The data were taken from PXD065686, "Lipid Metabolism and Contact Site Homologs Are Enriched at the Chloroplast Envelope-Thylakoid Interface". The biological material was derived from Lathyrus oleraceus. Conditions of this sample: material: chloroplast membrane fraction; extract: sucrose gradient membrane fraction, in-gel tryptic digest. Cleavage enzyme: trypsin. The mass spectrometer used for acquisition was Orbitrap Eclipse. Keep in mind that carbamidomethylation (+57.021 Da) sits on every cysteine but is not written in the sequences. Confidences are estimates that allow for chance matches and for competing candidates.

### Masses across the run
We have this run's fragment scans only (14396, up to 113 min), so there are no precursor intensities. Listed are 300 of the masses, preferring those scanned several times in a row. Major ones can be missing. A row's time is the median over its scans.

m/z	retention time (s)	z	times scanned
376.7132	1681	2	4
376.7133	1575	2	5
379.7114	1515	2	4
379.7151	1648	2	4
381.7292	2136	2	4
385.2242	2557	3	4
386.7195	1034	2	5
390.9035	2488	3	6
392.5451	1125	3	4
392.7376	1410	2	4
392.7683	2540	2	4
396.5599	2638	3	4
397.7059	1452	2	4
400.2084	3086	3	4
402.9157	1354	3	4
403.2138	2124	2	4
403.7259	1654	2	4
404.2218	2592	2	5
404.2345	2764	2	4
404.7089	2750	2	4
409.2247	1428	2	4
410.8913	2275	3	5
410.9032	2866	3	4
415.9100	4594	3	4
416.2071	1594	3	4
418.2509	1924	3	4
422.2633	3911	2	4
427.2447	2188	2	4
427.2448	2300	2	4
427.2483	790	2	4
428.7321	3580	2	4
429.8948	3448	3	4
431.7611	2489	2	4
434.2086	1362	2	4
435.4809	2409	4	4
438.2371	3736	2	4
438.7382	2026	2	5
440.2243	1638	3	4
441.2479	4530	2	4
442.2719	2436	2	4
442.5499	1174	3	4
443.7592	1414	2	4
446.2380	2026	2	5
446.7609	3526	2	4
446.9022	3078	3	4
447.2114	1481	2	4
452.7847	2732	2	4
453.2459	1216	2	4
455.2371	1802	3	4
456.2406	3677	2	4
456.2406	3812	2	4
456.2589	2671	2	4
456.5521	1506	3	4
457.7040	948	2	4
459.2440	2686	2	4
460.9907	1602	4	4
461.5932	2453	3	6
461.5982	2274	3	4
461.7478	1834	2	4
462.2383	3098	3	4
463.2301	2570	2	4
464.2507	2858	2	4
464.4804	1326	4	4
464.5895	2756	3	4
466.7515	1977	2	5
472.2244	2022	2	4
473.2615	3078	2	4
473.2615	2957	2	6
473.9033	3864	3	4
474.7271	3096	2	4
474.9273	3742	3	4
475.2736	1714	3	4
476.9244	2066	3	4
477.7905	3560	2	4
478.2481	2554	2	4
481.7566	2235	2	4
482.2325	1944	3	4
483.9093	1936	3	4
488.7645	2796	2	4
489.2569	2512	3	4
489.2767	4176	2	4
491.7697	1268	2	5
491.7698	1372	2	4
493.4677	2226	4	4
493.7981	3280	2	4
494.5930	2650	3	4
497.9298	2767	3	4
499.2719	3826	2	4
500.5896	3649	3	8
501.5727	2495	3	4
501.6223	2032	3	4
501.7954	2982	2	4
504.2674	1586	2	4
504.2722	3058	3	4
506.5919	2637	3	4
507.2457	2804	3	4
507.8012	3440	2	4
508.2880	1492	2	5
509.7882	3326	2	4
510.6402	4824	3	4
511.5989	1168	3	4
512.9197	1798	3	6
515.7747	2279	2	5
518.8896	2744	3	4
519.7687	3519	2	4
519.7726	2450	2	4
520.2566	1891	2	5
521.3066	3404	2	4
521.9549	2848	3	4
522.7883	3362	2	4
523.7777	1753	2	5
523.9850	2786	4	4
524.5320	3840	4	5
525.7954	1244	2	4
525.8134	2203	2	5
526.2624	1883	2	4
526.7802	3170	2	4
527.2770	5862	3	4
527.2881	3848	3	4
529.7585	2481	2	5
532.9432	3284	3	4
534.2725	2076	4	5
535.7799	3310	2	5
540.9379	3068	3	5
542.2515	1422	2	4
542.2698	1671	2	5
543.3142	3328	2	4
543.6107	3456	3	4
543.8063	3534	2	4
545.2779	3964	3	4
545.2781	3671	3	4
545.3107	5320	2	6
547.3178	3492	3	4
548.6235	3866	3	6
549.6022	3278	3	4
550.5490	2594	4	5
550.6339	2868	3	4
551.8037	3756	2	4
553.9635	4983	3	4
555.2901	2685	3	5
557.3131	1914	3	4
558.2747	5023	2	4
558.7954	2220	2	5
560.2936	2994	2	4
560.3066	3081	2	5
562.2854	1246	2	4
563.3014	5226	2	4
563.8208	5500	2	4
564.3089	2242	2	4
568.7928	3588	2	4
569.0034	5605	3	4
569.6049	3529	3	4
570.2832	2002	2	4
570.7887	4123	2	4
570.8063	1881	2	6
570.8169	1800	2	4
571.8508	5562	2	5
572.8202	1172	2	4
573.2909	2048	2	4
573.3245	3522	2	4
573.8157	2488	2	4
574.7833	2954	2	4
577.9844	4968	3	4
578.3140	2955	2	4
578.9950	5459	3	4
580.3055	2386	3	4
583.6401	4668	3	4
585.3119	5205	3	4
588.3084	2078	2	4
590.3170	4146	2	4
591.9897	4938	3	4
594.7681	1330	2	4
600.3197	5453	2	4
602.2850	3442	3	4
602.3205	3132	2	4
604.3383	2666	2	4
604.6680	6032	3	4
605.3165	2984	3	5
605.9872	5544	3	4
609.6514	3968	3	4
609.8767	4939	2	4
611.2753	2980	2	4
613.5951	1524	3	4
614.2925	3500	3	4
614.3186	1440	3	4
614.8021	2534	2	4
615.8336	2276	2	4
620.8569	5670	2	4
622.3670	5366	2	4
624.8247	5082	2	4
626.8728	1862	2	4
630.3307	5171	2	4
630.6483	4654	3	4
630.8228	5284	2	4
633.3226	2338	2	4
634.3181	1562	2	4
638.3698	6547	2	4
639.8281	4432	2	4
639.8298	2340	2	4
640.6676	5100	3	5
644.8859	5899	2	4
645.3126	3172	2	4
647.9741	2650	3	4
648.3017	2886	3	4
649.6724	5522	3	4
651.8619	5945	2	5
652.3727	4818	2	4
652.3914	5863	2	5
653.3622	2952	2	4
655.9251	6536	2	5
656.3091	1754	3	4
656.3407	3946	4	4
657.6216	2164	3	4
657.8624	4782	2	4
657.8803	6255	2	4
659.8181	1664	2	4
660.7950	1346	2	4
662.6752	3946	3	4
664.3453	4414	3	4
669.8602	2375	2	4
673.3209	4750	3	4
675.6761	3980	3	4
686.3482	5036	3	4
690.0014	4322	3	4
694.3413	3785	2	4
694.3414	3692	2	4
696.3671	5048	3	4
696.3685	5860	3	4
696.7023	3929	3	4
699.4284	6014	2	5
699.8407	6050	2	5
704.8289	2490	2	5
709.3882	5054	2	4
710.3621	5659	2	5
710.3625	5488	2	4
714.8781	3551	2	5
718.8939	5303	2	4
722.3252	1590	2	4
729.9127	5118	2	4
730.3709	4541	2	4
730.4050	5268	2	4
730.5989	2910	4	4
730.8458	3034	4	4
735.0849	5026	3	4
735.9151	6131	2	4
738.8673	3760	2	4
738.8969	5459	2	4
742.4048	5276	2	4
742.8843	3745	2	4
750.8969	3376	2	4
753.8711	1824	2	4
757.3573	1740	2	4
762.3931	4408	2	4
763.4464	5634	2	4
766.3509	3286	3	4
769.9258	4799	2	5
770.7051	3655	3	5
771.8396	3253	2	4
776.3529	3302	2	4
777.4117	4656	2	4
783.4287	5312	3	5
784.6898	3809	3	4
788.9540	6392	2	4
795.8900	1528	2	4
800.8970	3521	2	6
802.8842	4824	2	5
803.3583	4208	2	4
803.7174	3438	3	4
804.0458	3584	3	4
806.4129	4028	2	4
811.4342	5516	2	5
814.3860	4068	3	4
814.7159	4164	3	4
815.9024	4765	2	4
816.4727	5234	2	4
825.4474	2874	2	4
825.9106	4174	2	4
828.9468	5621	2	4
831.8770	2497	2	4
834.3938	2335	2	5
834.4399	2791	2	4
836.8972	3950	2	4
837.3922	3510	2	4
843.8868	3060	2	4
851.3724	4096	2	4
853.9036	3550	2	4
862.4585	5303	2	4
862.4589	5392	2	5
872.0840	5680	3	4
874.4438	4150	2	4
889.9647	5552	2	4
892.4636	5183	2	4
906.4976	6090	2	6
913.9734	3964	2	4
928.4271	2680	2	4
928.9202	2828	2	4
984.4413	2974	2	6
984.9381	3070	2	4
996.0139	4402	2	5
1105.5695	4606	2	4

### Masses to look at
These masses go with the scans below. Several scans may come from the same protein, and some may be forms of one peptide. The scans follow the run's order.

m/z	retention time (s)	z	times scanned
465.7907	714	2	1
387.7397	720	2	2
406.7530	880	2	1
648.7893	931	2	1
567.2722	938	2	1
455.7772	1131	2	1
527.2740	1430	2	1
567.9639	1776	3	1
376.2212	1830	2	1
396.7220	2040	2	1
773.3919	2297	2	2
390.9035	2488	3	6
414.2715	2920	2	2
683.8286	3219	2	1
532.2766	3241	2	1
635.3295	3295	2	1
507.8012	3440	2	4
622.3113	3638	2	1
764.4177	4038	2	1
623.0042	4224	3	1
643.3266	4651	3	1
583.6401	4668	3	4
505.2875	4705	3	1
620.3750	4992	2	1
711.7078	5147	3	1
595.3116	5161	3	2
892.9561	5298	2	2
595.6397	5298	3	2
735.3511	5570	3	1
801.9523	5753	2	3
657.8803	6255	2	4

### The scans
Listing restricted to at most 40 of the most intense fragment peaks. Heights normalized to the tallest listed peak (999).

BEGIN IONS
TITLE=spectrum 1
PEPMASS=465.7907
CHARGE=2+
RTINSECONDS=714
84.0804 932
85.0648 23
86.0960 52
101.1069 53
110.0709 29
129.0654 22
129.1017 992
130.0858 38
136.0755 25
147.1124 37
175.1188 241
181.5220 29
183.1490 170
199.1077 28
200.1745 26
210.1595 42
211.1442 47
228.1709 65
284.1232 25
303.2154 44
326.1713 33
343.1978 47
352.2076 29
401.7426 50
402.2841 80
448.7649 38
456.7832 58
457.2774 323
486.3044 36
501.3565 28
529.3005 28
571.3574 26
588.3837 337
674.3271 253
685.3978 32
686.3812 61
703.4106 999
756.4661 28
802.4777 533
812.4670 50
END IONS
Potential peptides:
* KVDSVVKR 99%
Protein: Small ribosomal subunit protein bS20c (KIW84_044232, A0A9D5AVR1)
Fragment matches: y1 = 175.1188, y2 = 303.2154, y3 = 402.2841, y4 = 501.3565, y5 = 588.3837, y6 = 703.4106, y6++ = 352.2076, y7 = 802.4777, y7++ = 401.7426, b2 = 228.1709, b3 = 343.1978, b5 = 529.3005, b7 = 756.4661, y5-NH3 = 571.3574, y6-H2O = 685.3978, y6-NH3 = 686.3812, b2-H2O = 210.1595, b2-NH3 = 211.1442, b3-NH3 = 326.1713, a1 = 101.1069, a2 = 200.1745, prec-H2O++ = 456.7832, prec-NH3++ = 457.2774, immonium K-NH3 = 84.0804

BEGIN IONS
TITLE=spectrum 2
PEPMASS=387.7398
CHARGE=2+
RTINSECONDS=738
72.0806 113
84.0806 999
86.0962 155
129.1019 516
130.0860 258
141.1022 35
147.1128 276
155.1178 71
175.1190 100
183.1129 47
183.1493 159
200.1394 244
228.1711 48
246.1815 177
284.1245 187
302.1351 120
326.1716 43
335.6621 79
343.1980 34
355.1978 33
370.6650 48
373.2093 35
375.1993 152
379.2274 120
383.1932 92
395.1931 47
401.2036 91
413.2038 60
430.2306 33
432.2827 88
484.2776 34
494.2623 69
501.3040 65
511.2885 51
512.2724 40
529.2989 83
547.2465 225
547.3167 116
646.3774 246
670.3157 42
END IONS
Relative to scan 1, the neutral mass is about 156.10 Da lighter. The peaks in common include that scan's b2, b3 and b5. Shifted by that mass: scan 1's y2 to 147.1128 (y1 here), y3 to 246.1815 (y2 here), y5 to 432.2827 (y4 here), y7 to 646.3774 (y6 here).
Potential peptides:
* KVDSVVK 99%
Protein: Small ribosomal subunit protein bS20c (KIW84_044232, A0A9D5AVR1)
Fragment matches: y1 = 147.1128, y2 = 246.1815, y4 = 432.2827, y6 = 646.3774, b2 = 228.1711, b3 = 343.1980, b4 = 430.2306, b5 = 529.2989, y1-H2O = 129.1019, y1-NH3 = 130.0860, b3-NH3 = 326.1716, b4-NH3 = 413.2038, b5-H2O = 511.2885, b5-NH3 = 512.2724, a5 = 501.3040, prec-NH3++ = 379.2274, internal VDS-H2O = 284.1245, internal VDS = 302.1351, internal VDSV = 401.2036, immonium V = 72.0806, immonium K-NH3 = 84.0806

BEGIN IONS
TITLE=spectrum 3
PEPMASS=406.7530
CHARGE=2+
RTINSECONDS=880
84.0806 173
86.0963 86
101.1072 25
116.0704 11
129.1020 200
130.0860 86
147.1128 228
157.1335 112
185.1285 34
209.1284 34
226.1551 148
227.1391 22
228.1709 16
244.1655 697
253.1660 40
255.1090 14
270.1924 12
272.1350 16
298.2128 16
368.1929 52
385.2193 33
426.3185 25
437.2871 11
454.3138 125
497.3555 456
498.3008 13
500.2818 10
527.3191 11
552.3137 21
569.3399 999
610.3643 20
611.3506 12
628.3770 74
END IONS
Potential peptides:
* AILRDPK 99%
Protein: ABC transporter B member 26 (KIW84_023056, A0A9D4YHW5)
Fragment matches: y1 = 147.1128, y2 = 244.1655, y5 = 628.3770, b2 = 185.1285, b3 = 298.2128, b4 = 454.3138, b5 = 569.3399, y1-H2O = 129.1020, y1-NH3 = 130.0860, y2-H2O = 226.1551, y2-NH3 = 227.1391, y5-H2O = 610.3643, y5-NH3 = 611.3506, b4-NH3 = 437.2871, b5-NH3 = 552.3137, a2 = 157.1335, a4 = 426.3185, internal LR = 270.1924, internal RD = 272.1350, internal LRD = 385.2193, internal ILRD = 498.3008, immonium K-NH3 = 84.0806, immonium L/I = 86.0963, immonium K = 101.1072

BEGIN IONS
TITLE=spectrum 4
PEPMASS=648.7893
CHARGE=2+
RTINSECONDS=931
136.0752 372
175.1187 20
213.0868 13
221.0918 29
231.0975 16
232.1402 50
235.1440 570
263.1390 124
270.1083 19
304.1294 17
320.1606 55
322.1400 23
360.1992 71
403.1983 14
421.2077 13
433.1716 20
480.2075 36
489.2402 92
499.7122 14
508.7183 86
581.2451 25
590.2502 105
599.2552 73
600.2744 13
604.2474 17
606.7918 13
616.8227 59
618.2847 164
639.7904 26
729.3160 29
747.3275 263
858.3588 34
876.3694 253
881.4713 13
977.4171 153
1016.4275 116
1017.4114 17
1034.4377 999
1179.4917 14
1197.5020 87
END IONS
Potential peptides:
* VYGTEEEEQGR 99%
Protein: ABC transporter B member 26 (KIW84_023056, A0A9D4YHW5)
Fragment matches: y1 = 175.1187, y2 = 232.1402, y3 = 360.1992, y4 = 489.2402, y5 = 618.2847, y6 = 747.3275, y7 = 876.3694, y8 = 977.4171, y9 = 1034.4377, y10 = 1197.5020, y10++ = 599.2552, b2 = 263.1390, b3 = 320.1606, b4 = 421.2077, y5-H2O = 600.2744, y6-H2O = 729.3160, y7-H2O = 858.3588, y8-H2O++ = 480.2075, y9-H2O = 1016.4275, y9-NH3 = 1017.4114, y9-H2O++ = 508.7183, y10-H2O = 1179.4917, y10-H2O++ = 590.2502, b4-H2O = 403.1983, a2 = 235.1440, internal TE-H2O = 213.0868, internal YG = 221.0918, internal TE = 231.0975, internal YGT-H2O = 304.1294, internal YGT = 322.1400, immonium Y = 136.0752

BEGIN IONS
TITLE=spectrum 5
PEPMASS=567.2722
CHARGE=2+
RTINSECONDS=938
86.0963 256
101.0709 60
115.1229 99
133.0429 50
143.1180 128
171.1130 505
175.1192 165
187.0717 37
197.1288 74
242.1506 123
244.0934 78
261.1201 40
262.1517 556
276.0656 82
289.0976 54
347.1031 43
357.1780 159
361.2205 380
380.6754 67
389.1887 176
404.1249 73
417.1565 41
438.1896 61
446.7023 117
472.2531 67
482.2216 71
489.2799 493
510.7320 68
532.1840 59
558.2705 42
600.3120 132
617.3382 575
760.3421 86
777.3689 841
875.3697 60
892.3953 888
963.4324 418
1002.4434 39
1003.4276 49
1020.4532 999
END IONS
Potential peptides:
* LGADCQQVSR 99%
Protein: ABC transporter B member 26 (KIW84_023056, A0A9D4YHW5)
Fragment matches: y1 = 175.1192, y2 = 262.1517, y3 = 361.2205, y4 = 489.2799, y5 = 617.3382, y6 = 777.3689, y6++ = 389.1887, y7 = 892.3953, y7++ = 446.7023, y8 = 963.4324, y8++ = 482.2216, y9 = 1020.4532, y9++ = 510.7320, b2 = 171.1130, b3 = 242.1506, b4 = 357.1780, y4-NH3 = 472.2531, y5-NH3 = 600.3120, y6-NH3 = 760.3421, y6-NH3++ = 380.6754, y7-NH3 = 875.3697, y7-NH3++ = 438.1896, y9-H2O = 1002.4434, y9-NH3 = 1003.4276, a2 = 143.1180, prec-H2O++ = 558.2705, internal AD = 187.0717, internal GAD = 244.0934, internal DC = 276.0656, internal CQ = 289.0976, internal ADC = 347.1031, internal DCQ = 404.1249, internal CQQ = 417.1565, internal DCQQ = 532.1840, immonium L/I = 86.0963, immonium Q = 101.0709, immonium C(cam) = 133.0429

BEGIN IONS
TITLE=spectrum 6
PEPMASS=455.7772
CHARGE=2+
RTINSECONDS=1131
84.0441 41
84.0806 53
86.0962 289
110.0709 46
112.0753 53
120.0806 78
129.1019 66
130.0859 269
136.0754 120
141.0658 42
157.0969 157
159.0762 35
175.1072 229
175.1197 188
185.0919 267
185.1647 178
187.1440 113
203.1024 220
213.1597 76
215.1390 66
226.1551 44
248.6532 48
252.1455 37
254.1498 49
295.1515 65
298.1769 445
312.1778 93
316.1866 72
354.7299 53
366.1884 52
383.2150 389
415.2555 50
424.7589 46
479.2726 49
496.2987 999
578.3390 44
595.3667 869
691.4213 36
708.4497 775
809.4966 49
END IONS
Potential peptides:
* TTLVIAHR 99%
Protein: ABC transporter B member 28 (KIW84_013051, A0A9D5GX69)
Fragment matches: y1 = 175.1197, y2 = 312.1778, y3 = 383.2150, y4 = 496.2987, y4++ = 248.6532, y5 = 595.3667, y6 = 708.4497, y6++ = 354.7299, y7 = 809.4966, b2 = 203.1024, b3 = 316.1866, b4 = 415.2555, y2-NH3 = 295.1515, y3-NH3 = 366.1884, y4-NH3 = 479.2726, y5-NH3 = 578.3390, y6-NH3 = 691.4213, b2-H2O = 185.0919, b3-H2O = 298.1769, a2 = 175.1072, internal LV-CO = 185.1647, internal TL-CO = 187.1440, internal LV = 213.1597, internal TL = 215.1390, immonium L/I = 86.0962, immonium H = 110.0709

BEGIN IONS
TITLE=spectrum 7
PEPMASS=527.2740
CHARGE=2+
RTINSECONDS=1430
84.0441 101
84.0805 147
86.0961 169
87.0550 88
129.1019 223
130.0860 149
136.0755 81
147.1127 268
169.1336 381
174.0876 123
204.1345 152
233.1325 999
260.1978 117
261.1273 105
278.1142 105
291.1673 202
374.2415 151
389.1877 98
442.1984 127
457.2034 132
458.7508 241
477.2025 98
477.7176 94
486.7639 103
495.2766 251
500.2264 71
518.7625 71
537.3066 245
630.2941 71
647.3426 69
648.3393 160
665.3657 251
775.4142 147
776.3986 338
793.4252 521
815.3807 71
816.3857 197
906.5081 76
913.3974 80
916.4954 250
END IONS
Potential peptides:
* M[Oxidation]IQQYNIK 99%
Protein: PROP1-like PPR domain-containing protein (KIW84_074136, A0A9D4VTC2)
Fragment matches: y1 = 147.1127, y2 = 260.1978, y3 = 374.2415, y4 = 537.3066, y5 = 665.3657, y6 = 793.4252, y7 = 906.5081, b2 = 261.1273, b3 = 389.1877, y1-H2O = 129.1019, y1-NH3 = 130.0860, y5-NH3 = 648.3393, y6-NH3 = 776.3986, a2 = 233.1325, prec-CH4SO++ = 495.2766, prec-NH3++ = 518.7625, internal YN = 278.1142, immonium Q-NH3 = 84.0441, immonium K-NH3 = 84.0805, immonium L/I = 86.0961, immonium N = 87.0550, immonium Y = 136.0755

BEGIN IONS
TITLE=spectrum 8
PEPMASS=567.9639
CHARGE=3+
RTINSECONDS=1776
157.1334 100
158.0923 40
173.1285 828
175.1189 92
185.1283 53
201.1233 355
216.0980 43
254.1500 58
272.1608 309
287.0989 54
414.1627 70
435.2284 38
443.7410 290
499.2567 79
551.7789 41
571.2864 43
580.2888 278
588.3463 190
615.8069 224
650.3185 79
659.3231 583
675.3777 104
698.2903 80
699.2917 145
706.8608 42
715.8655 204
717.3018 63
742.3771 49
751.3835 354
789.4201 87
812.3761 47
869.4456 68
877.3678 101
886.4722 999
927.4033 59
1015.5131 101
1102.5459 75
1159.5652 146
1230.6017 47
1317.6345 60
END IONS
Potential peptides:
* SLALSAGSEPNSPTSKR 99%
Protein: Cytochrome P450-dit2 (KIW84_015703, A0A9D5H125)
Fragment matches: y1 = 175.1189, y5 = 588.3463, y6 = 675.3777, y7 = 789.4201, y8 = 886.4722, y8++ = 443.7410, y9 = 1015.5131, y10 = 1102.5459, y10++ = 551.7789, y11 = 1159.5652, y11++ = 580.2888, y12 = 1230.6017, y12++ = 615.8069, y13 = 1317.6345, y13++ = 659.3231, y14++ = 715.8655, y15++ = 751.3835, b2 = 201.1233, b3 = 272.1608, y1-NH3 = 158.0923, y8-NH3 = 869.4456, y8-NH3++ = 435.2284, y9-H2O++ = 499.2567, y11-H2O++ = 571.2864, y13-H2O++ = 650.3185, y14-H2O++ = 706.8608, y15-H2O++ = 742.3771, b3-H2O = 254.1500, a2 = 173.1285, internal LA-CO = 157.1334, internal LA = 185.1283, internal SAG = 216.0980

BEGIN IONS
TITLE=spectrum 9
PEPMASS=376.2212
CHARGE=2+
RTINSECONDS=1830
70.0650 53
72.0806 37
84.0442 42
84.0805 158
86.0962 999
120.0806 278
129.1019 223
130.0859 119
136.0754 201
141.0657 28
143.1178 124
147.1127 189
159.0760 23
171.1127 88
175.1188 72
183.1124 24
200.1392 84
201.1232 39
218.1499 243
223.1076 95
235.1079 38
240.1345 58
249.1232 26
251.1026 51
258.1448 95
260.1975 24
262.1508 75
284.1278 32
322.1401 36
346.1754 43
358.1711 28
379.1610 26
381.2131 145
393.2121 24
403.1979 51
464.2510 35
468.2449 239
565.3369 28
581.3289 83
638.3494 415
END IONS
Potential peptides:
* LGLSYAK 98%
Protein: TLDc domain-containing protein (KIW84_042407, A0A9D4XAV8)
Fragment matches: y1 = 147.1127, y2 = 218.1499, y3 = 381.2131, y4 = 468.2449, y5 = 581.3289, y6 = 638.3494, b2 = 171.1127, y1-H2O = 129.1019, y1-NH3 = 130.0859, y2-H2O = 200.1392, y2-NH3 = 201.1232, a2 = 143.1178, internal SY-CO = 223.1076, internal YA = 235.1079, internal GLS-H2O = 240.1345, internal SY = 251.1026, internal GLS = 258.1448, internal SYA = 322.1401, immonium K-NH3 = 84.0805, immonium L/I = 86.0962, immonium Y = 136.0754

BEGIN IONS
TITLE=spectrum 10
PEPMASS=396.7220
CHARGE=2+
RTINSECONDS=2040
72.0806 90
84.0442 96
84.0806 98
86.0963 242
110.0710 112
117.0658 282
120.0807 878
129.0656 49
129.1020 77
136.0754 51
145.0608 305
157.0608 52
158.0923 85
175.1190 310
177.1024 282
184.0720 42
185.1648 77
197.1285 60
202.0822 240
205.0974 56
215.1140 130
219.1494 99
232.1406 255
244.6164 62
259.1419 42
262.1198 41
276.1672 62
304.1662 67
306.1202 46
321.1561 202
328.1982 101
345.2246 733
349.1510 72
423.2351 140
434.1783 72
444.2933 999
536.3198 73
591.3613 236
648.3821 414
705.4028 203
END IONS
Potential peptides:
* SGGFVIGR 99%
Protein: Protein DETOXIFICATION (KIW84_020029, A0A9D4Y6A6)
Fragment matches: y1 = 175.1190, y2 = 232.1406, y3 = 345.2246, y4 = 444.2933, y5 = 591.3613, y6 = 648.3821, y7 = 705.4028, b2 = 145.0608, b3 = 202.0822, b4 = 349.1510, y1-NH3 = 158.0923, y2-NH3 = 215.1140, y3-NH3 = 328.1982, b3-H2O = 184.0720, a2 = 117.0658, a4 = 321.1561, internal GF-CO = 177.1024, internal GF = 205.0974, internal GGF = 262.1198, internal GFV = 304.1662, immonium V = 72.0806, immonium L/I = 86.0963, immonium F = 120.0807

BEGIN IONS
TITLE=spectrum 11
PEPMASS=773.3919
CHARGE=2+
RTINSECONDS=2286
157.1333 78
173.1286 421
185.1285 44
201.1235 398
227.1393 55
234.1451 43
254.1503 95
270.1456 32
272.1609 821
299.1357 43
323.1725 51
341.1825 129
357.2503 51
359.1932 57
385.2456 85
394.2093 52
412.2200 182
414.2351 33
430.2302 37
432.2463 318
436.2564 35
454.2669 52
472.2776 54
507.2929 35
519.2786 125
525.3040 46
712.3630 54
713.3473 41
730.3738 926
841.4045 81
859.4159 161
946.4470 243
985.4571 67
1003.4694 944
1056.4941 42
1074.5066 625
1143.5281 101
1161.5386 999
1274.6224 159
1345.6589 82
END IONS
Relative to scan 8, the neutral mass is about 156.10 Da lighter. The peaks in common include scan 8's b2 and b3. Moved by the same mass: scan 8's y5 to 432.2463 (y4 here), y6 to 519.2786 (y5 here), y8 to 730.3738 (y7 here), y9 to 859.4159 (y8 here), y10 to 946.4470 (y9 here).
Potential peptides:
* SLALSAGSEPNSPTSK 99%
Protein: Cytochrome P450-dit2 (KIW84_015703, A0A9D5H125)
Fragment matches: y2 = 234.1451, y4 = 432.2463, y5 = 519.2786, y7 = 730.3738, y8 = 859.4159, y9 = 946.4470, y10 = 1003.4694, y11 = 1074.5066, y12 = 1161.5386, y13 = 1274.6224, y14 = 1345.6589, b2 = 201.1235, b3 = 272.1609, b4 = 385.2456, b5 = 472.2776, y4-H2O = 414.2351, y7-H2O = 712.3630, y7-NH3 = 713.3473, y8-H2O = 841.4045, y10-H2O = 985.4571, y11-H2O = 1056.4941, y12-H2O = 1143.5281, b3-H2O = 254.1503, b5-H2O = 454.2669, b6-H2O = 525.3040, a2 = 173.1286, a4 = 357.2503, internal LA-CO = 157.1333, internal LA = 185.1285, internal PNS = 299.1357

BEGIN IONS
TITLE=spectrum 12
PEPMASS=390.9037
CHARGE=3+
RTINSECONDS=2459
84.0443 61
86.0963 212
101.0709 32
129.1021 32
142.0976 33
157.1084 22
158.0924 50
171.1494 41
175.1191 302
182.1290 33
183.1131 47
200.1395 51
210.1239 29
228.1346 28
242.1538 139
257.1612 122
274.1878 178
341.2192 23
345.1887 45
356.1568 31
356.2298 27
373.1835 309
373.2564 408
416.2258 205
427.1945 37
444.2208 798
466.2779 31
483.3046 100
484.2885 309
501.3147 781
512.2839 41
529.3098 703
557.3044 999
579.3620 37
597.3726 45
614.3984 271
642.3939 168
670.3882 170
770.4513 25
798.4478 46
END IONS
Potential peptides:
* RSEALLQVVR 99%
Protein: Translocase of chloroplast 34 (TOC34, Q41009)
Fragment matches: y1 = 175.1191, y2 = 274.1878, y3 = 373.2564, y4 = 501.3147, y5 = 614.3984, b3 = 373.1835, b4 = 444.2208, b5 = 557.3044, b6 = 670.3882, b7 = 798.4478, y1-H2O = 157.1084, y1-NH3 = 158.0924, y2-NH3 = 257.1612, y3-NH3 = 356.2298, y4-H2O = 483.3046, y4-NH3 = 484.2885, y5-NH3 = 597.3726, b3-NH3 = 356.1568, b4-NH3 = 427.1945, a3 = 345.1887, a4 = 416.2258, a5 = 529.3098, a6 = 642.3939, a7 = 770.4513, internal QV-CO = 200.1395, internal QV = 228.1346, internal LQV = 341.2192, immonium E-H2O = 84.0443, immonium L/I = 86.0963, immonium Q = 101.0709

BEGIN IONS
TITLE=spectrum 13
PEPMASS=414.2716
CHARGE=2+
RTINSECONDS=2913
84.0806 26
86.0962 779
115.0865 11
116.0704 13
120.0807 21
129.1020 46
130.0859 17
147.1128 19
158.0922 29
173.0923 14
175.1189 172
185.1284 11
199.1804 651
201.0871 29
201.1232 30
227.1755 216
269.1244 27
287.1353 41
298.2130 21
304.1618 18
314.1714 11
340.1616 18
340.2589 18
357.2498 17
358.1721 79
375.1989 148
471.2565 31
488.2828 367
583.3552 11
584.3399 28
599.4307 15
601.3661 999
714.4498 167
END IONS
Potential peptides:
* IIILAER 99%
Protein: PROP1-like PPR domain-containing protein (KIW84_074136, A0A9D4VTC2)
Fragment matches: y1 = 175.1189, y2 = 304.1618, y3 = 375.1989, y4 = 488.2828, y5 = 601.3661, y6 = 714.4498, b2 = 227.1755, b3 = 340.2589, y1-NH3 = 158.0922, y2-NH3 = 287.1353, y3-NH3 = 358.1721, y4-NH3 = 471.2565, y5-H2O = 583.3552, y5-NH3 = 584.3399, a2 = 199.1804, internal AE-CO = 173.0923, internal LA = 185.1284, internal AE = 201.0871, internal ILA = 298.2130, internal LAE = 314.1714, immonium L/I = 86.0962

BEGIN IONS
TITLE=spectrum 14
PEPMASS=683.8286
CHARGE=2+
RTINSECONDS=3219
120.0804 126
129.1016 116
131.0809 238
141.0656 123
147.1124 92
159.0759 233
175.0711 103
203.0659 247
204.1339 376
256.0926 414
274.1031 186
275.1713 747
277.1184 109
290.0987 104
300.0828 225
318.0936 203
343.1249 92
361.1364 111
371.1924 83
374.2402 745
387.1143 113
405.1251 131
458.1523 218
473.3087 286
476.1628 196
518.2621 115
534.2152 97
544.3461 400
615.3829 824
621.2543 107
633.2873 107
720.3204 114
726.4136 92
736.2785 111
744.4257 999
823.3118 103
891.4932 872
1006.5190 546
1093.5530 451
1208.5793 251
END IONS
Potential peptides:
* ASDSDFEAAVVAGK 99%
Protein: Delta-aminolevulinic acid dehydratase, chloroplastic (HEMB, P30124)
Fragment matches: y1 = 147.1124, y2 = 204.1339, y3 = 275.1713, y4 = 374.2402, y5 = 473.3087, y6 = 544.3461, y7 = 615.3829, y8 = 744.4257, y9 = 891.4932, y10 = 1006.5190, y11 = 1093.5530, y12 = 1208.5793, b2 = 159.0759, b3 = 274.1031, b4 = 361.1364, b5 = 476.1628, b8 = 823.3118, y1-H2O = 129.1016, y8-H2O = 726.4136, b2-H2O = 141.0656, b3-H2O = 256.0926, b4-H2O = 343.1249, b5-H2O = 458.1523, a2 = 131.0809, internal SD-CO = 175.0711, internal SD = 203.0659, internal FE = 277.1184, internal SDS = 290.0987, internal DSD-H2O = 300.0828, internal DSD = 318.0936, internal EAAV = 371.1924, internal SDSD = 405.1251, immonium F = 120.0804

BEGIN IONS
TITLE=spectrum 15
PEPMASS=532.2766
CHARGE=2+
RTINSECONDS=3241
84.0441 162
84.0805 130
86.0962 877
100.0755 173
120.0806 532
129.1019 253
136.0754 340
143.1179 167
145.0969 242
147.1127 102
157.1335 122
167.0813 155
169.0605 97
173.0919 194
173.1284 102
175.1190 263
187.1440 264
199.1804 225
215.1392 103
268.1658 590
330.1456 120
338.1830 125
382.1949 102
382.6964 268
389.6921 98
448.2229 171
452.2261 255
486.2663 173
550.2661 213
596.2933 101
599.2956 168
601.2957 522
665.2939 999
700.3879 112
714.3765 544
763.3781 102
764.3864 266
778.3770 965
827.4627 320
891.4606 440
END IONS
Potential peptides:
* ATLLDM[Oxidation]VER 99%
Protein: Uncharacterized protein (KIW84_025246, A0A9D4YJ12)
Fragment matches: y1 = 175.1190, y4 = 550.2661, y5 = 665.2939, y6 = 778.3770, y6++ = 389.6921, y7 = 891.4606, b2 = 173.0919, y4-CH4SO = 486.2663, y5-CH4SO = 601.2957, y6-CH4SO = 714.3765, y7-CH4SO = 827.4627, b3-H2O = 268.1658, a2 = 145.0969, internal TL-CO = 187.1440, internal TL = 215.1392, immonium E-H2O = 84.0441, immonium L/I = 86.0962

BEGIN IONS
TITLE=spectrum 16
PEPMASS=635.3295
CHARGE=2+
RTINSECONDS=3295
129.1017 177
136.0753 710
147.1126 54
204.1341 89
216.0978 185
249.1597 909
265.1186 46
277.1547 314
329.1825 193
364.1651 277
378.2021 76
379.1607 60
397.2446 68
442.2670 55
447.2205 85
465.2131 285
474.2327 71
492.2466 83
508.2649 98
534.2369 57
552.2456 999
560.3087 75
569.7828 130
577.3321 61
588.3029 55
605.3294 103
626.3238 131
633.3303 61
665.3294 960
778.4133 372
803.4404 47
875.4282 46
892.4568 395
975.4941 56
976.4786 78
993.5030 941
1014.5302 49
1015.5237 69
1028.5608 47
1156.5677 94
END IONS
Potential peptides:
* LYTNLISTCGK 99%
Protein: PROP1-like PPR domain-containing protein (KIW84_074136, A0A9D4VTC2)
Fragment matches: y1 = 147.1126, y2 = 204.1341, y3 = 364.1651, y4 = 465.2131, y5 = 552.2456, y6 = 665.3294, y7 = 778.4133, y8 = 892.4568, y9 = 993.5030, y10 = 1156.5677, b2 = 277.1547, b3 = 378.2021, b4 = 492.2466, b5 = 605.3294, y1-H2O = 129.1017, y5-H2O = 534.2369, y8-NH3 = 875.4282, y9-H2O = 975.4941, y9-NH3 = 976.4786, y10-H2O++ = 569.7828, b4-H2O = 474.2327, b5-NH3 = 588.3029, a2 = 249.1597, a5 = 577.3321, prec-H2O++ = 626.3238, internal TN = 216.0978, internal YT = 265.1186, internal TNL = 329.1825, internal YTN = 379.1607, internal TNLI = 442.2670, immonium Y = 136.0753

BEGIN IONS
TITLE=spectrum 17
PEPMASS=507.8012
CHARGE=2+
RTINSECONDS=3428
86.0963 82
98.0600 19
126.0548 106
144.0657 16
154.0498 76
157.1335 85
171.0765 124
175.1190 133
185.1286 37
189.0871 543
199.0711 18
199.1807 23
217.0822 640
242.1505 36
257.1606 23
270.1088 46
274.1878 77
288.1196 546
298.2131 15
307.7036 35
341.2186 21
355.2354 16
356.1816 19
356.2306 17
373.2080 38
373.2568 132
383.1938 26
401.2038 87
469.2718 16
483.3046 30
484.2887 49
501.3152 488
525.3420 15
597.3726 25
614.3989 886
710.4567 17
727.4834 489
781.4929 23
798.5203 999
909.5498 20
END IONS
Compared with scan 12, the neutral mass is about 156.10 Da lighter. Shared peaks include that scan's y1, y2, y3, y4 and y5. Moved by the same mass: that scan's b3 to 217.0822 (b2 here), b4 to 288.1196 (b3 here), b5 to 401.2038 (b4 here).
Potential peptides:
* SEALLQVVR 99%
Protein: Translocase of chloroplast 34 (TOC34, Q41009)
Fragment matches: y1 = 175.1190, y2 = 274.1878, y3 = 373.2568, y4 = 501.3152, y5 = 614.3989, y5++ = 307.7036, y6 = 727.4834, y7 = 798.5203, b2 = 217.0822, b3 = 288.1196, b4 = 401.2038, y2-NH3 = 257.1606, y3-NH3 = 356.2306, y4-H2O = 483.3046, y4-NH3 = 484.2887, y5-NH3 = 597.3726, y6-NH3 = 710.4567, y7-NH3 = 781.4929, y8-H2O = 909.5498, b2-H2O = 199.0711, b3-H2O = 270.1088, b4-H2O = 383.1938, a2 = 189.0871, a4 = 373.2080, internal AL-CO = 157.1335, internal AL = 185.1286, internal LQ = 242.1505, internal ALL = 298.2131, internal LQV = 341.2186, internal LLQ = 355.2354, immonium L/I = 86.0963

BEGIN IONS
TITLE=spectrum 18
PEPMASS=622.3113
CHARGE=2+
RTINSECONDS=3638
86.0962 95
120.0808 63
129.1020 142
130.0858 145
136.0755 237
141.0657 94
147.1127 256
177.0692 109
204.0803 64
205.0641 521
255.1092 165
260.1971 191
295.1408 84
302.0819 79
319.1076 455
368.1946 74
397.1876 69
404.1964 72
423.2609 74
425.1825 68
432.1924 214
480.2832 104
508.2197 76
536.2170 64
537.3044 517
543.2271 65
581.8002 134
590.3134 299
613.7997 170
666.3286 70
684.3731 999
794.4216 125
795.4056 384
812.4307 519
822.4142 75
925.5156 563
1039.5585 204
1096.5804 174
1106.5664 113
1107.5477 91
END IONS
Potential peptides:
* M[Oxidation]GNLQFGGYIK 99%
Protein: Protein DETOXIFICATION (KIW84_020029, A0A9D4Y6A6)
Fragment matches: y1 = 147.1127, y2 = 260.1971, y3 = 423.2609, y4 = 480.2832, y5 = 537.3044, y6 = 684.3731, y7 = 812.4307, y8 = 925.5156, y9 = 1039.5585, y10 = 1096.5804, b2 = 205.0641, b3 = 319.1076, b4 = 432.1924, y1-H2O = 129.1020, y1-NH3 = 130.0858, y7-NH3 = 795.4056, b2-CH4SO = 141.0657, b3-CH4SO = 255.1092, b3-NH3 = 302.0819, b4-CH4SO = 368.1946, b5-NH3 = 543.2271, a2 = 177.0692, a4 = 404.1964, prec-CH4SO++ = 590.3134, prec-NH3++ = 613.7997, internal FGGY = 425.1825, immonium L/I = 86.0962, immonium F = 120.0808, immonium Y = 136.0755

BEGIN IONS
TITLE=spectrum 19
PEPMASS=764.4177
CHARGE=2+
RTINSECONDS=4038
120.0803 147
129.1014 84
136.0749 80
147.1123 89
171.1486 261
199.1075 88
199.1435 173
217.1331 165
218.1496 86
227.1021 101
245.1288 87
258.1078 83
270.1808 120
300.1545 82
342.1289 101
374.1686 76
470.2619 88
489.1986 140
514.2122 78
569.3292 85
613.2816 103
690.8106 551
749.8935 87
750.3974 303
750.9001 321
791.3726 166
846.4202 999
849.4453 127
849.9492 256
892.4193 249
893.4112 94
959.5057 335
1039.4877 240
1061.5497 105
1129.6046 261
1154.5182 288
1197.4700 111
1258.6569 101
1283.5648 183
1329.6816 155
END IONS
Potential peptides:
* VVAEGLLPDETAVSK 90%
Protein: CBS domain-containing protein cbscbspb3 (KIW84_051893, A0A9D4WL89)
Fragment matches: y1 = 147.1123, y8 = 846.4202, y9 = 959.5057, y11 = 1129.6046, y12 = 1258.6569, y13 = 1329.6816, b2 = 199.1435, b3 = 270.1808, b6 = 569.3292, y1-H2O = 129.1014, a2 = 171.1486, internal AEG = 258.1078, internal VAE = 300.1545, internal PDE = 342.1289, internal PDETA = 514.2122, internal PDETAV = 613.2816

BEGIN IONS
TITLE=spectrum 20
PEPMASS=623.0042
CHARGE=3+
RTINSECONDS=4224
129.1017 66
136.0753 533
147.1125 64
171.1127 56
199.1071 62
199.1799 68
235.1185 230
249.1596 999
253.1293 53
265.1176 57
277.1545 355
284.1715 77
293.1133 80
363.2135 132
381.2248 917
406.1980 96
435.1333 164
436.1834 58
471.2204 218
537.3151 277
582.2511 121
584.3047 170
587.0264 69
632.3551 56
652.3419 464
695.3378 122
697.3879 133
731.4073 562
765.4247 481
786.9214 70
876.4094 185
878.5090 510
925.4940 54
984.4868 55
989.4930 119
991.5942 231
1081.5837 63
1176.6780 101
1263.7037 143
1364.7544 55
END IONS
Potential peptides:
* LYEPTSGQILIDGVPHK 99%
Protein: ABC transporter B member 26 (KIW84_023056, A0A9D4YHW5)
Fragment matches: y1 = 147.1125, y2 = 284.1715, y3 = 381.2248, y5 = 537.3151, y6 = 652.3419, y7 = 765.4247, y8 = 878.5090, y9 = 991.5942, y11 = 1176.6780, y12 = 1263.7037, y12++ = 632.3551, y13 = 1364.7544, y14++ = 731.4073, b2 = 277.1545, b3 = 406.1980, b8 = 876.4094, b9 = 989.4930, y1-H2O = 129.1017, y3-H2O = 363.2135, y15-H2O++ = 786.9214, a2 = 249.1596, internal PT-CO = 171.1127, internal PT = 199.1071, internal PH = 235.1185, internal YE-CO = 265.1176, internal YE = 293.1133, internal PTSGQ = 471.2204, internal PTSGQI = 584.3047, immonium Y = 136.0753

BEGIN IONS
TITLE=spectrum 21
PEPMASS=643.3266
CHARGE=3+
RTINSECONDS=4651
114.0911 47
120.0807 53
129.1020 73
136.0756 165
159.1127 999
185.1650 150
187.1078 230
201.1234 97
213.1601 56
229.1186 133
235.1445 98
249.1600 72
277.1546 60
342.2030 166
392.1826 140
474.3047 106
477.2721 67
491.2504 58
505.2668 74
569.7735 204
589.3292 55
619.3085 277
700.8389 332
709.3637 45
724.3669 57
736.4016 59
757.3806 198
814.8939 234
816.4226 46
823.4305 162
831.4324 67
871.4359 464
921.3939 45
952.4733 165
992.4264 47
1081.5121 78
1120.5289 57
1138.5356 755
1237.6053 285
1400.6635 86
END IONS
Potential peptides:
* SVLDLYVGEESFDKQAK 99%
Protein: Chalcone isomerase domain-containing protein (KIW84_032202, A0A9D4XV48)
Fragment matches: y4 = 474.3047, y5 = 589.3292, y6 = 736.4016, y7 = 823.4305, y8 = 952.4733, y9 = 1081.5121, y10 = 1138.5356, y10++ = 569.7735, y11 = 1237.6053, y11++ = 619.3085, y12 = 1400.6635, y12++ = 700.8389, y13++ = 757.3806, y14++ = 814.8939, y15++ = 871.4359, b2 = 187.1078, y1-H2O = 129.1020, y2-NH3 = 201.1234, y10-H2O = 1120.5289, a2 = 159.1127, internal VL-CO = 185.1650, internal VL = 213.1601, internal LD = 229.1186, internal LY-CO = 249.1600, internal LY = 277.1546, internal LDL = 342.2030, internal DLY = 392.1826, internal DLYV = 491.2504, internal LDLY = 505.2668, immonium F = 120.0807, immonium Y = 136.0756

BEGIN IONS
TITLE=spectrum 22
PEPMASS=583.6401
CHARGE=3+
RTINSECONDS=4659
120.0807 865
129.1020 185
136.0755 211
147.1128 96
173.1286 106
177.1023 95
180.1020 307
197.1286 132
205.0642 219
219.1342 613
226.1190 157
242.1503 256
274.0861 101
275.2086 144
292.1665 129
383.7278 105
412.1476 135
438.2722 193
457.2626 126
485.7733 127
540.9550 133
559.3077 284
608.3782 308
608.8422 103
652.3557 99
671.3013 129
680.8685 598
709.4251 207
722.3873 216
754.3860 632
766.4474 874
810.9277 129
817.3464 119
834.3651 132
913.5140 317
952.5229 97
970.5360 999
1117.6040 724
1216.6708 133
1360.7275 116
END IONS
Potential peptides:
* GALM[Oxidation]GSVFGFGTGLYKK 99%
Protein: Uncharacterized protein (KIW84_020287, A0A9D4Y4L1)
Fragment matches: y1 = 147.1128, y2 = 275.2086, y3 = 438.2722, y5 = 608.3782, y6 = 709.4251, y7 = 766.4474, y7++ = 383.7278, y8 = 913.5140, y8++ = 457.2626, y9 = 970.5360, y9++ = 485.7733, y10 = 1117.6040, y10++ = 559.3077, y11 = 1216.6708, y11++ = 608.8422, y12++ = 652.3557, y13 = 1360.7275, y13++ = 680.8685, y14++ = 754.3860, y15++ = 810.9277, y15+++ = 540.9550, b3 = 242.1503, y1-H2O = 129.1020, y9-H2O = 952.5229, y14-CH4SO++ = 722.3873, internal M[Oxidation]G = 205.0642, internal YK = 292.1665, immonium F = 120.0807, immonium Y = 136.0755

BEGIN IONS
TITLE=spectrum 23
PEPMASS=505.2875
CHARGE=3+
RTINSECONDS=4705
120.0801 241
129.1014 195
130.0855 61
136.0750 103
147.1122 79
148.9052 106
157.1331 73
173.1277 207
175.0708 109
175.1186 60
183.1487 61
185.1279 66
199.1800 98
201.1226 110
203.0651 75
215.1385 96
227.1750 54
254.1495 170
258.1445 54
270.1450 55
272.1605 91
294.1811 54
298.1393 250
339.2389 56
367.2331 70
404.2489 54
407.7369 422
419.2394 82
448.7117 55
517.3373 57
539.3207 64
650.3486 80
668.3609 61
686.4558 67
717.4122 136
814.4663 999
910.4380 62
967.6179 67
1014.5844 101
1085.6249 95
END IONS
Potential peptides:
* DSILASIPAELKEK 99%
Protein: Cytochrome P450 monooxygenase 37 (KIW84_044339, A0A9D5AVA3)
Fragment matches: y1 = 147.1122, y3 = 404.2489, y4 = 517.3373, y6 = 717.4122, y7 = 814.4663, y7++ = 407.7369, y9 = 1014.5844, y10 = 1085.6249, b2 = 203.0651, y1-H2O = 129.1014, y1-NH3 = 130.0855, y2-H2O = 258.1445, b3-H2O = 298.1393, a2 = 175.0708, internal LA-CO = 157.1331, internal SI-CO = 173.1277, internal LA = 185.1279, internal IL-CO = 199.1800, internal SI = 201.1226, internal IL = 227.1750, internal LAS-H2O = 254.1495, internal LAS = 272.1605, internal PAELK = 539.3207, internal PAELKE = 668.3609

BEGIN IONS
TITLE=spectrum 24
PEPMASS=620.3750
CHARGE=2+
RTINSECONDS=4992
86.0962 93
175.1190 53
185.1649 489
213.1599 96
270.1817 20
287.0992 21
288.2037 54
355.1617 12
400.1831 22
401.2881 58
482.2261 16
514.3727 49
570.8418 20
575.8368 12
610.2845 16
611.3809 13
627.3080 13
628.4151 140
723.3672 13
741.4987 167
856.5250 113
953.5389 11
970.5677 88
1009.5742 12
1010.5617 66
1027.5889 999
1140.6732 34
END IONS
Potential peptides:
* VIGNDLNLILR 99%
Protein: ABC transporter B member 26 (KIW84_023056, A0A9D4YHW5)
Fragment matches: y1 = 175.1190, y2 = 288.2037, y3 = 401.2881, y4 = 514.3727, y5 = 628.4151, y6 = 741.4987, y7 = 856.5250, y8 = 970.5677, y9 = 1027.5889, y10 = 1140.6732, y10++ = 570.8418, b2 = 213.1599, b3 = 270.1817, y8-NH3 = 953.5389, y9-H2O = 1009.5742, y9-NH3 = 1010.5617, b5-NH3 = 482.2261, a2 = 185.1649, internal GND = 287.0992, internal IGND = 400.1831, immonium L/I = 86.0962

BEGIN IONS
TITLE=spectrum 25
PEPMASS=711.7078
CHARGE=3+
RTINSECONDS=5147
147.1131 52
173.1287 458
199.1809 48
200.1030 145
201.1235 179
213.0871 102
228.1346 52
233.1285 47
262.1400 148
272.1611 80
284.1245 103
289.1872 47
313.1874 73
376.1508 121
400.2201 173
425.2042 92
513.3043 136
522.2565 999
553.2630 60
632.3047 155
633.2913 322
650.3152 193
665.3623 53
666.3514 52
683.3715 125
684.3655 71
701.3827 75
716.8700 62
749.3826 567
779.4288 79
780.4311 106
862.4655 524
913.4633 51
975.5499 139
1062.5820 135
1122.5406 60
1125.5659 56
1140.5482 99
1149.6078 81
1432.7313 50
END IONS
Potential peptides:
* SIAQISTPDASSLLVQPYDK 99%
Protein: Ribosome-recycling factor, chloroplastic (KIW84_061683, A0A9D4W348)
Fragment matches: y1 = 147.1131, y2 = 262.1400, y3 = 425.2042, y4 = 522.2565, y5 = 650.3152, y6 = 749.3826, y7 = 862.4655, y8 = 975.5499, y9 = 1062.5820, y10 = 1149.6078, y13 = 1432.7313, y13++ = 716.8700, b2 = 201.1235, b3 = 272.1611, b4 = 400.2201, b5 = 513.3043, b7 = 701.3827, b9 = 913.4633, y5-H2O = 632.3047, y5-NH3 = 633.2913, b7-H2O = 683.3715, b8-H2O = 780.4311, b12-H2O = 1140.5482, a2 = 173.1287, internal AQ = 200.1030, internal PD = 213.0871, internal VQ = 228.1346, internal PDA = 284.1245, internal IAQ = 313.1874, internal PYD = 376.1508

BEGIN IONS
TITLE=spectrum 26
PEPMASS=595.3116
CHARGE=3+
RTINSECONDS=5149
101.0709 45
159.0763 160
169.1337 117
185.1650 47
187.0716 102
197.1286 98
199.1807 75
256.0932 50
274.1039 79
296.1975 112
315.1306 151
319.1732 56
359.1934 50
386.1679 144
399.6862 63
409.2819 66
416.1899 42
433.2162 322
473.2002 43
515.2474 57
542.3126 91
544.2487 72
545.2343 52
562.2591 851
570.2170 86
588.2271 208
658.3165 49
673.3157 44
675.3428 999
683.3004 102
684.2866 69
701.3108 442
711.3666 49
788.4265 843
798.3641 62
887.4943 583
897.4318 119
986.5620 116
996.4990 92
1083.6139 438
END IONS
Potential peptides:
* DAQASDIPVVLIENSGR 99%
Protein: Translocase of chloroplast 34 (TOC34, Q41009)
Fragment matches: y3 = 319.1732, y4 = 433.2162, y5 = 562.2591, y6 = 675.3428, y7 = 788.4265, y8 = 887.4943, y9 = 986.5620, y10 = 1083.6139, y10++ = 542.3126, b2 = 187.0716, b3 = 315.1306, b4 = 386.1679, b5 = 473.2002, b6 = 588.2271, b7 = 701.3108, b8 = 798.3641, b9 = 897.4318, b10 = 996.4990, y4-NH3 = 416.1899, y5-H2O = 544.2487, y5-NH3 = 545.2343, y6-NH3 = 658.3165, b6-H2O = 570.2170, b7-H2O = 683.3004, b7-NH3 = 684.2866, a2 = 159.0763, a7 = 673.3157, internal PV-CO = 169.1337, internal PV = 197.1286, internal ASD-H2O = 256.0932, internal ASD = 274.1039, internal PVV = 296.1975, internal IPVV = 409.2819, immonium Q = 101.0709

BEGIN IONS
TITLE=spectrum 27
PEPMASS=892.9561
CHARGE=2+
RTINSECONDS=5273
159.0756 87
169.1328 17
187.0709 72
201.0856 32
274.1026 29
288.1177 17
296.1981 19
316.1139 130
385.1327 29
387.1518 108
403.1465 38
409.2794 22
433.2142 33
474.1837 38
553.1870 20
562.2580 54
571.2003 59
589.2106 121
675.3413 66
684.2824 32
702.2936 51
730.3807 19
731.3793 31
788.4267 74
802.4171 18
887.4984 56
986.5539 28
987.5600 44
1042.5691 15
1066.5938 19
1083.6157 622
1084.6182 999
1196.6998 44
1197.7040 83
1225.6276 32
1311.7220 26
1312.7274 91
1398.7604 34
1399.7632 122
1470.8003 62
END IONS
Compared with scan 26, the neutral mass is about 0.98 Da heavier. Shared peaks include that scan's b2, y4, y5, y6, y7, y8, y9 and y10. Shifted by that mass: scan 26's b3 to 316.1139, b4 to 387.1518, b5 to 474.1837, b6 to 589.2106, b7 to 702.2936.
Potential peptides:
* DAQ[Deamidated]ASDIPVVLIENSGR 99%
Protein: Translocase of chloroplast 34 (TOC34, Q41009)
Fragment matches: y4 = 433.2142, y5 = 562.2580, y6 = 675.3413, y7 = 788.4267, y8 = 887.4984, y9 = 986.5539, y10 = 1083.6157, y11 = 1196.6998, y12 = 1311.7220, y13 = 1398.7604, b2 = 187.0709, b3 = 316.1139, b4 = 387.1518, b5 = 474.1837, b6 = 589.2106, b7 = 702.2936, y10-NH3 = 1066.5938, b6-H2O = 571.2003, b7-H2O = 684.2824, a2 = 159.0756, a3 = 288.1177, internal AQ[Deamidated] = 201.0856, internal ASD = 274.1026, internal PVV = 296.1981, internal Q[Deamidated]ASD = 403.1465, internal IPVV = 409.2794

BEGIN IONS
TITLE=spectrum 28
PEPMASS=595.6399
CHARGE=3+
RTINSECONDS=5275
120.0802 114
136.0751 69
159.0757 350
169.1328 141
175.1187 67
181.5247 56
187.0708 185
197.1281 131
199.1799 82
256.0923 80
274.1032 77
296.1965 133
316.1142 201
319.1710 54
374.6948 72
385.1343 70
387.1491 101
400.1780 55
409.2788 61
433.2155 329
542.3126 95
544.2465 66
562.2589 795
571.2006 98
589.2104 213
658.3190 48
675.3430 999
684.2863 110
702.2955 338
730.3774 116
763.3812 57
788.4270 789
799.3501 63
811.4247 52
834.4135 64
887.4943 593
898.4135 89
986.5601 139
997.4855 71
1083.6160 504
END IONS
Potential peptides: no peptide assigned

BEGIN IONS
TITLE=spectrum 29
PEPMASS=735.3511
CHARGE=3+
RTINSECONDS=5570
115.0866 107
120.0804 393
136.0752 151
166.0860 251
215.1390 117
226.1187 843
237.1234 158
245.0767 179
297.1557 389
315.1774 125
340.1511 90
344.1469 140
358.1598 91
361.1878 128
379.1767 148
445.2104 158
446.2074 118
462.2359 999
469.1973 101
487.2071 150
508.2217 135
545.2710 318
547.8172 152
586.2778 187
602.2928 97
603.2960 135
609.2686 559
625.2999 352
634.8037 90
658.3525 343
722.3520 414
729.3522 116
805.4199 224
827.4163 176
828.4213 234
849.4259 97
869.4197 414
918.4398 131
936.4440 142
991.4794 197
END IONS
Potential peptides:
* VFNLM[Oxidation]DLSPSSQFITEGM[Oxidation]R 99%
Protein: ABC transporter B member 26 (KIW84_023056, A0A9D4YHW5)
Fragment matches: y3 = 379.1767, y4 = 508.2217, y5 = 609.2686, y6 = 722.3520, y7 = 869.4197, y10++ = 586.2778, y11++ = 634.8037, b3 = 361.1878, b7 = 849.4259, b8 = 936.4440, y3-CH4SO = 315.1774, y5-CH4SO = 545.2710, y6-CH4SO = 658.3525, y7-CH4SO = 805.4199, b5-H2O = 603.2960, b8-H2O = 918.4398, prec-H2O+++ = 729.3522, immonium F = 120.0804

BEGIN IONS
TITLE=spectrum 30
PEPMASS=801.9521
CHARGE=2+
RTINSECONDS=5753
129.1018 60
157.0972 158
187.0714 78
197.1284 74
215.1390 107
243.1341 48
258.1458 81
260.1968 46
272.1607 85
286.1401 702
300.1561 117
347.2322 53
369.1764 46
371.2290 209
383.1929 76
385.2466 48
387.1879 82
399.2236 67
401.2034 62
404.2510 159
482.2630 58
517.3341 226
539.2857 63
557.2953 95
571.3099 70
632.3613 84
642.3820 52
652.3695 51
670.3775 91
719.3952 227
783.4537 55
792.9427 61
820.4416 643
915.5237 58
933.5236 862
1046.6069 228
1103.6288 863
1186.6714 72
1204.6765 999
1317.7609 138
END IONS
Potential peptides:
* VGEITGLLTSDLGSLK 99%
Protein: ABC transporter B member 28 (KIW84_013051, A0A9D5GX69)
Fragment matches: y2 = 260.1968, y3 = 347.2322, y4 = 404.2510, y5 = 517.3341, y6 = 632.3613, y7 = 719.3952, y8 = 820.4416, y9 = 933.5236, y10 = 1046.6069, y11 = 1103.6288, y12 = 1204.6765, y13 = 1317.7609, b2 = 157.0972, b3 = 286.1401, b4 = 399.2236, b6 = 557.2953, b7 = 670.3775, b8 = 783.4537, y12-H2O = 1186.6714, b5-H2O = 482.2630, b6-H2O = 539.2857, b7-H2O = 652.3695, a2 = 129.1018, a3 = 258.1458, a4 = 371.2290, a7 = 642.3820, prec-H2O++ = 792.9427, internal GE = 187.0714, internal IT-H2O = 197.1284, internal IT = 215.1390, internal EI = 243.1341, internal ITG = 272.1607, internal GEI = 300.1561, internal ITGL = 385.2466, internal GEIT = 401.2034

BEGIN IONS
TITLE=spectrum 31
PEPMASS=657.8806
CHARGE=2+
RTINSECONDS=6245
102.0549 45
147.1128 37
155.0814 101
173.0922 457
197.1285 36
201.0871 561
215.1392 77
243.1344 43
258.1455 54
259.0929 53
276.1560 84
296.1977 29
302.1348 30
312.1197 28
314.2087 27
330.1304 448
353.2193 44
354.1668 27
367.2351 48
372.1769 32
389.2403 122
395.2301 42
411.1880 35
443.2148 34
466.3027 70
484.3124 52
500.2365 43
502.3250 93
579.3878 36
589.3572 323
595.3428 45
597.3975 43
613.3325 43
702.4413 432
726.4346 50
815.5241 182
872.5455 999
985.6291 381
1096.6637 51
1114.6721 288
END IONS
Potential peptides:
* AEELGLLSLLEK 99%
Protein: Uncharacterized protein (KIW84_072900, A0A9D4ZXX7)
Fragment matches: y1 = 147.1128, y2 = 276.1560, y3 = 389.2403, y4 = 502.3250, y5 = 589.3572, y6 = 702.4413, y7 = 815.5241, y8 = 872.5455, y9 = 985.6291, y10 = 1114.6721, b2 = 201.0871, b3 = 330.1304, b4 = 443.2148, b5 = 500.2365, y2-H2O = 258.1455, y4-H2O = 484.3124, y10-H2O = 1096.6637, b3-H2O = 312.1197, a2 = 173.0922, a3 = 302.1348, internal EL-CO = 215.1392, internal EL = 243.1344, internal EE = 259.0929, internal LLS-H2O = 296.1977, internal LLS = 314.2087, internal EEL-H2O = 354.1668, internal EEL = 372.1769, immonium E = 102.0549

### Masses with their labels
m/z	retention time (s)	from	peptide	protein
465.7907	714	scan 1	KVDSVVKR	Small ribosomal subunit protein bS20c (A0A9D5AVR1)
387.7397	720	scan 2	KVDSVVK	Small ribosomal subunit protein bS20c (A0A9D5AVR1)
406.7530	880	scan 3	AILRDPK	ABC transporter B member 26 (A0A9D4YHW5)
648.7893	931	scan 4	VYGTEEEEQGR	ABC transporter B member 26 (A0A9D4YHW5)
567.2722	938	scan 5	LGADCQQVSR	ABC transporter B member 26 (A0A9D4YHW5)
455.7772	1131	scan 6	TTLVIAHR	ABC transporter B member 28 (A0A9D5GX69)
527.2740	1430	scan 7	M[Oxidation]IQQYNIK	PROP1-like PPR domain-containing protein (A0A9D4VTC2)
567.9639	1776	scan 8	SLALSAGSEPNSPTSKR	Cytochrome P450-dit2 (A0A9D5H125)
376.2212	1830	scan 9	LGLSYAK	TLDc domain-containing protein (A0A9D4XAV8)
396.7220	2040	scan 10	SGGFVIGR	Protein DETOXIFICATION (A0A9D4Y6A6)
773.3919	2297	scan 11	SLALSAGSEPNSPTSK	Cytochrome P450-dit2 (A0A9D5H125)
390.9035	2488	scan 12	RSEALLQVVR	TOC34
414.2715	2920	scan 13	IIILAER	PROP1-like PPR domain-containing protein (A0A9D4VTC2)
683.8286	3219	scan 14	ASDSDFEAAVVAGK	HEMB
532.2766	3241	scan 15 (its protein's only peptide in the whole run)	ATLLDM[Oxidation]VER	Uncharacterized protein (A0A9D4YJ12) (rests on one peptide)
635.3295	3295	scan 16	LYTNLISTCGK	PROP1-like PPR domain-containing protein (A0A9D4VTC2)
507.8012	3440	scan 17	SEALLQVVR	TOC34
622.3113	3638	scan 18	M[Oxidation]GNLQFGGYIK	Protein DETOXIFICATION (A0A9D4Y6A6)
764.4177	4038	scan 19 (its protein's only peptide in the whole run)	VVAEGLLPDETAVSK	CBS domain-containing protein cbscbspb3 (A0A9D4WL89) (rests on one peptide)
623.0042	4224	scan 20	LYEPTSGQILIDGVPHK	ABC transporter B member 26 (A0A9D4YHW5)
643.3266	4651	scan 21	SVLDLYVGEESFDKQAK	Chalcone isomerase domain-containing protein (A0A9D4XV48)
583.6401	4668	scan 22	GALM[Oxidation]GSVFGFGTGLYKK	Uncharacterized protein (A0A9D4Y4L1)
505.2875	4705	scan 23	DSILASIPAELKEK	Cytochrome P450 monooxygenase 37 (A0A9D5AVA3)
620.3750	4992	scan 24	VIGNDLNLILR	ABC transporter B member 26 (A0A9D4YHW5)
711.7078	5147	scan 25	SIAQISTPDASSLLVQPYDK	Ribosome-recycling factor, chloroplastic (A0A9D4W348)
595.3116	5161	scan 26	DAQASDIPVVLIENSGR	TOC34
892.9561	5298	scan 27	DAQ[Deamidated]ASDIPVVLIENSGR	TOC34
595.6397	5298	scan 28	unknown	-
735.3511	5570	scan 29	VFNLM[Oxidation]DLSPSSQFITEGM[Oxidation]R	ABC transporter B member 26 (A0A9D4YHW5)
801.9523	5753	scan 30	VGEITGLLTSDLGSLK	ABC transporter B member 28 (A0A9D5GX69)
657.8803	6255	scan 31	AEELGLLSLLEK	Uncharacterized protein (A0A9D4ZXX7)

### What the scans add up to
- Scans 1 and 2: 2 peptides of Small ribosomal subunit protein bS20c (KIW84_044232, A0A9D5AVR1). These scans cover residues 67-74 of its 174 residues.
- Scans 3, 4, 5, 20, 24 and 29: 6 peptides of ABC transporter B member 26 (KIW84_023056, A0A9D4YHW5). These scans cover residues 284-304, 375-385, 474-492, 551-567 and 651-657 of its 784 residues.
- Scans 6 and 30: 2 peptides of ABC transporter B member 28 (KIW84_013051, A0A9D5GX69). These scans cover residues 204-219 and 663-670 of its 716 residues.
- Scans 7, 13 and 16: 3 peptides of PROP1-like PPR domain-containing protein (KIW84_074136, A0A9D4VTC2). These scans cover residues 501-511, 631-638 and 1004-1010 of its 1087 residues.
- Scans 8 and 11: 2 peptides of Cytochrome P450-dit2 (KIW84_015703, A0A9D5H125). These scans cover residues 243-259 of its 562 residues.
- Scans 10 and 18: 2 peptides of Protein DETOXIFICATION (KIW84_020029, A0A9D4Y6A6). These scans cover residues 374-392 of its 598 residues.
- Scans 12, 17, 26 and 27: 3 peptides of Translocase of chloroplast 34 (TOC34, Q41009). These scans cover residues 181-190 and 198-214 of its 310 residues.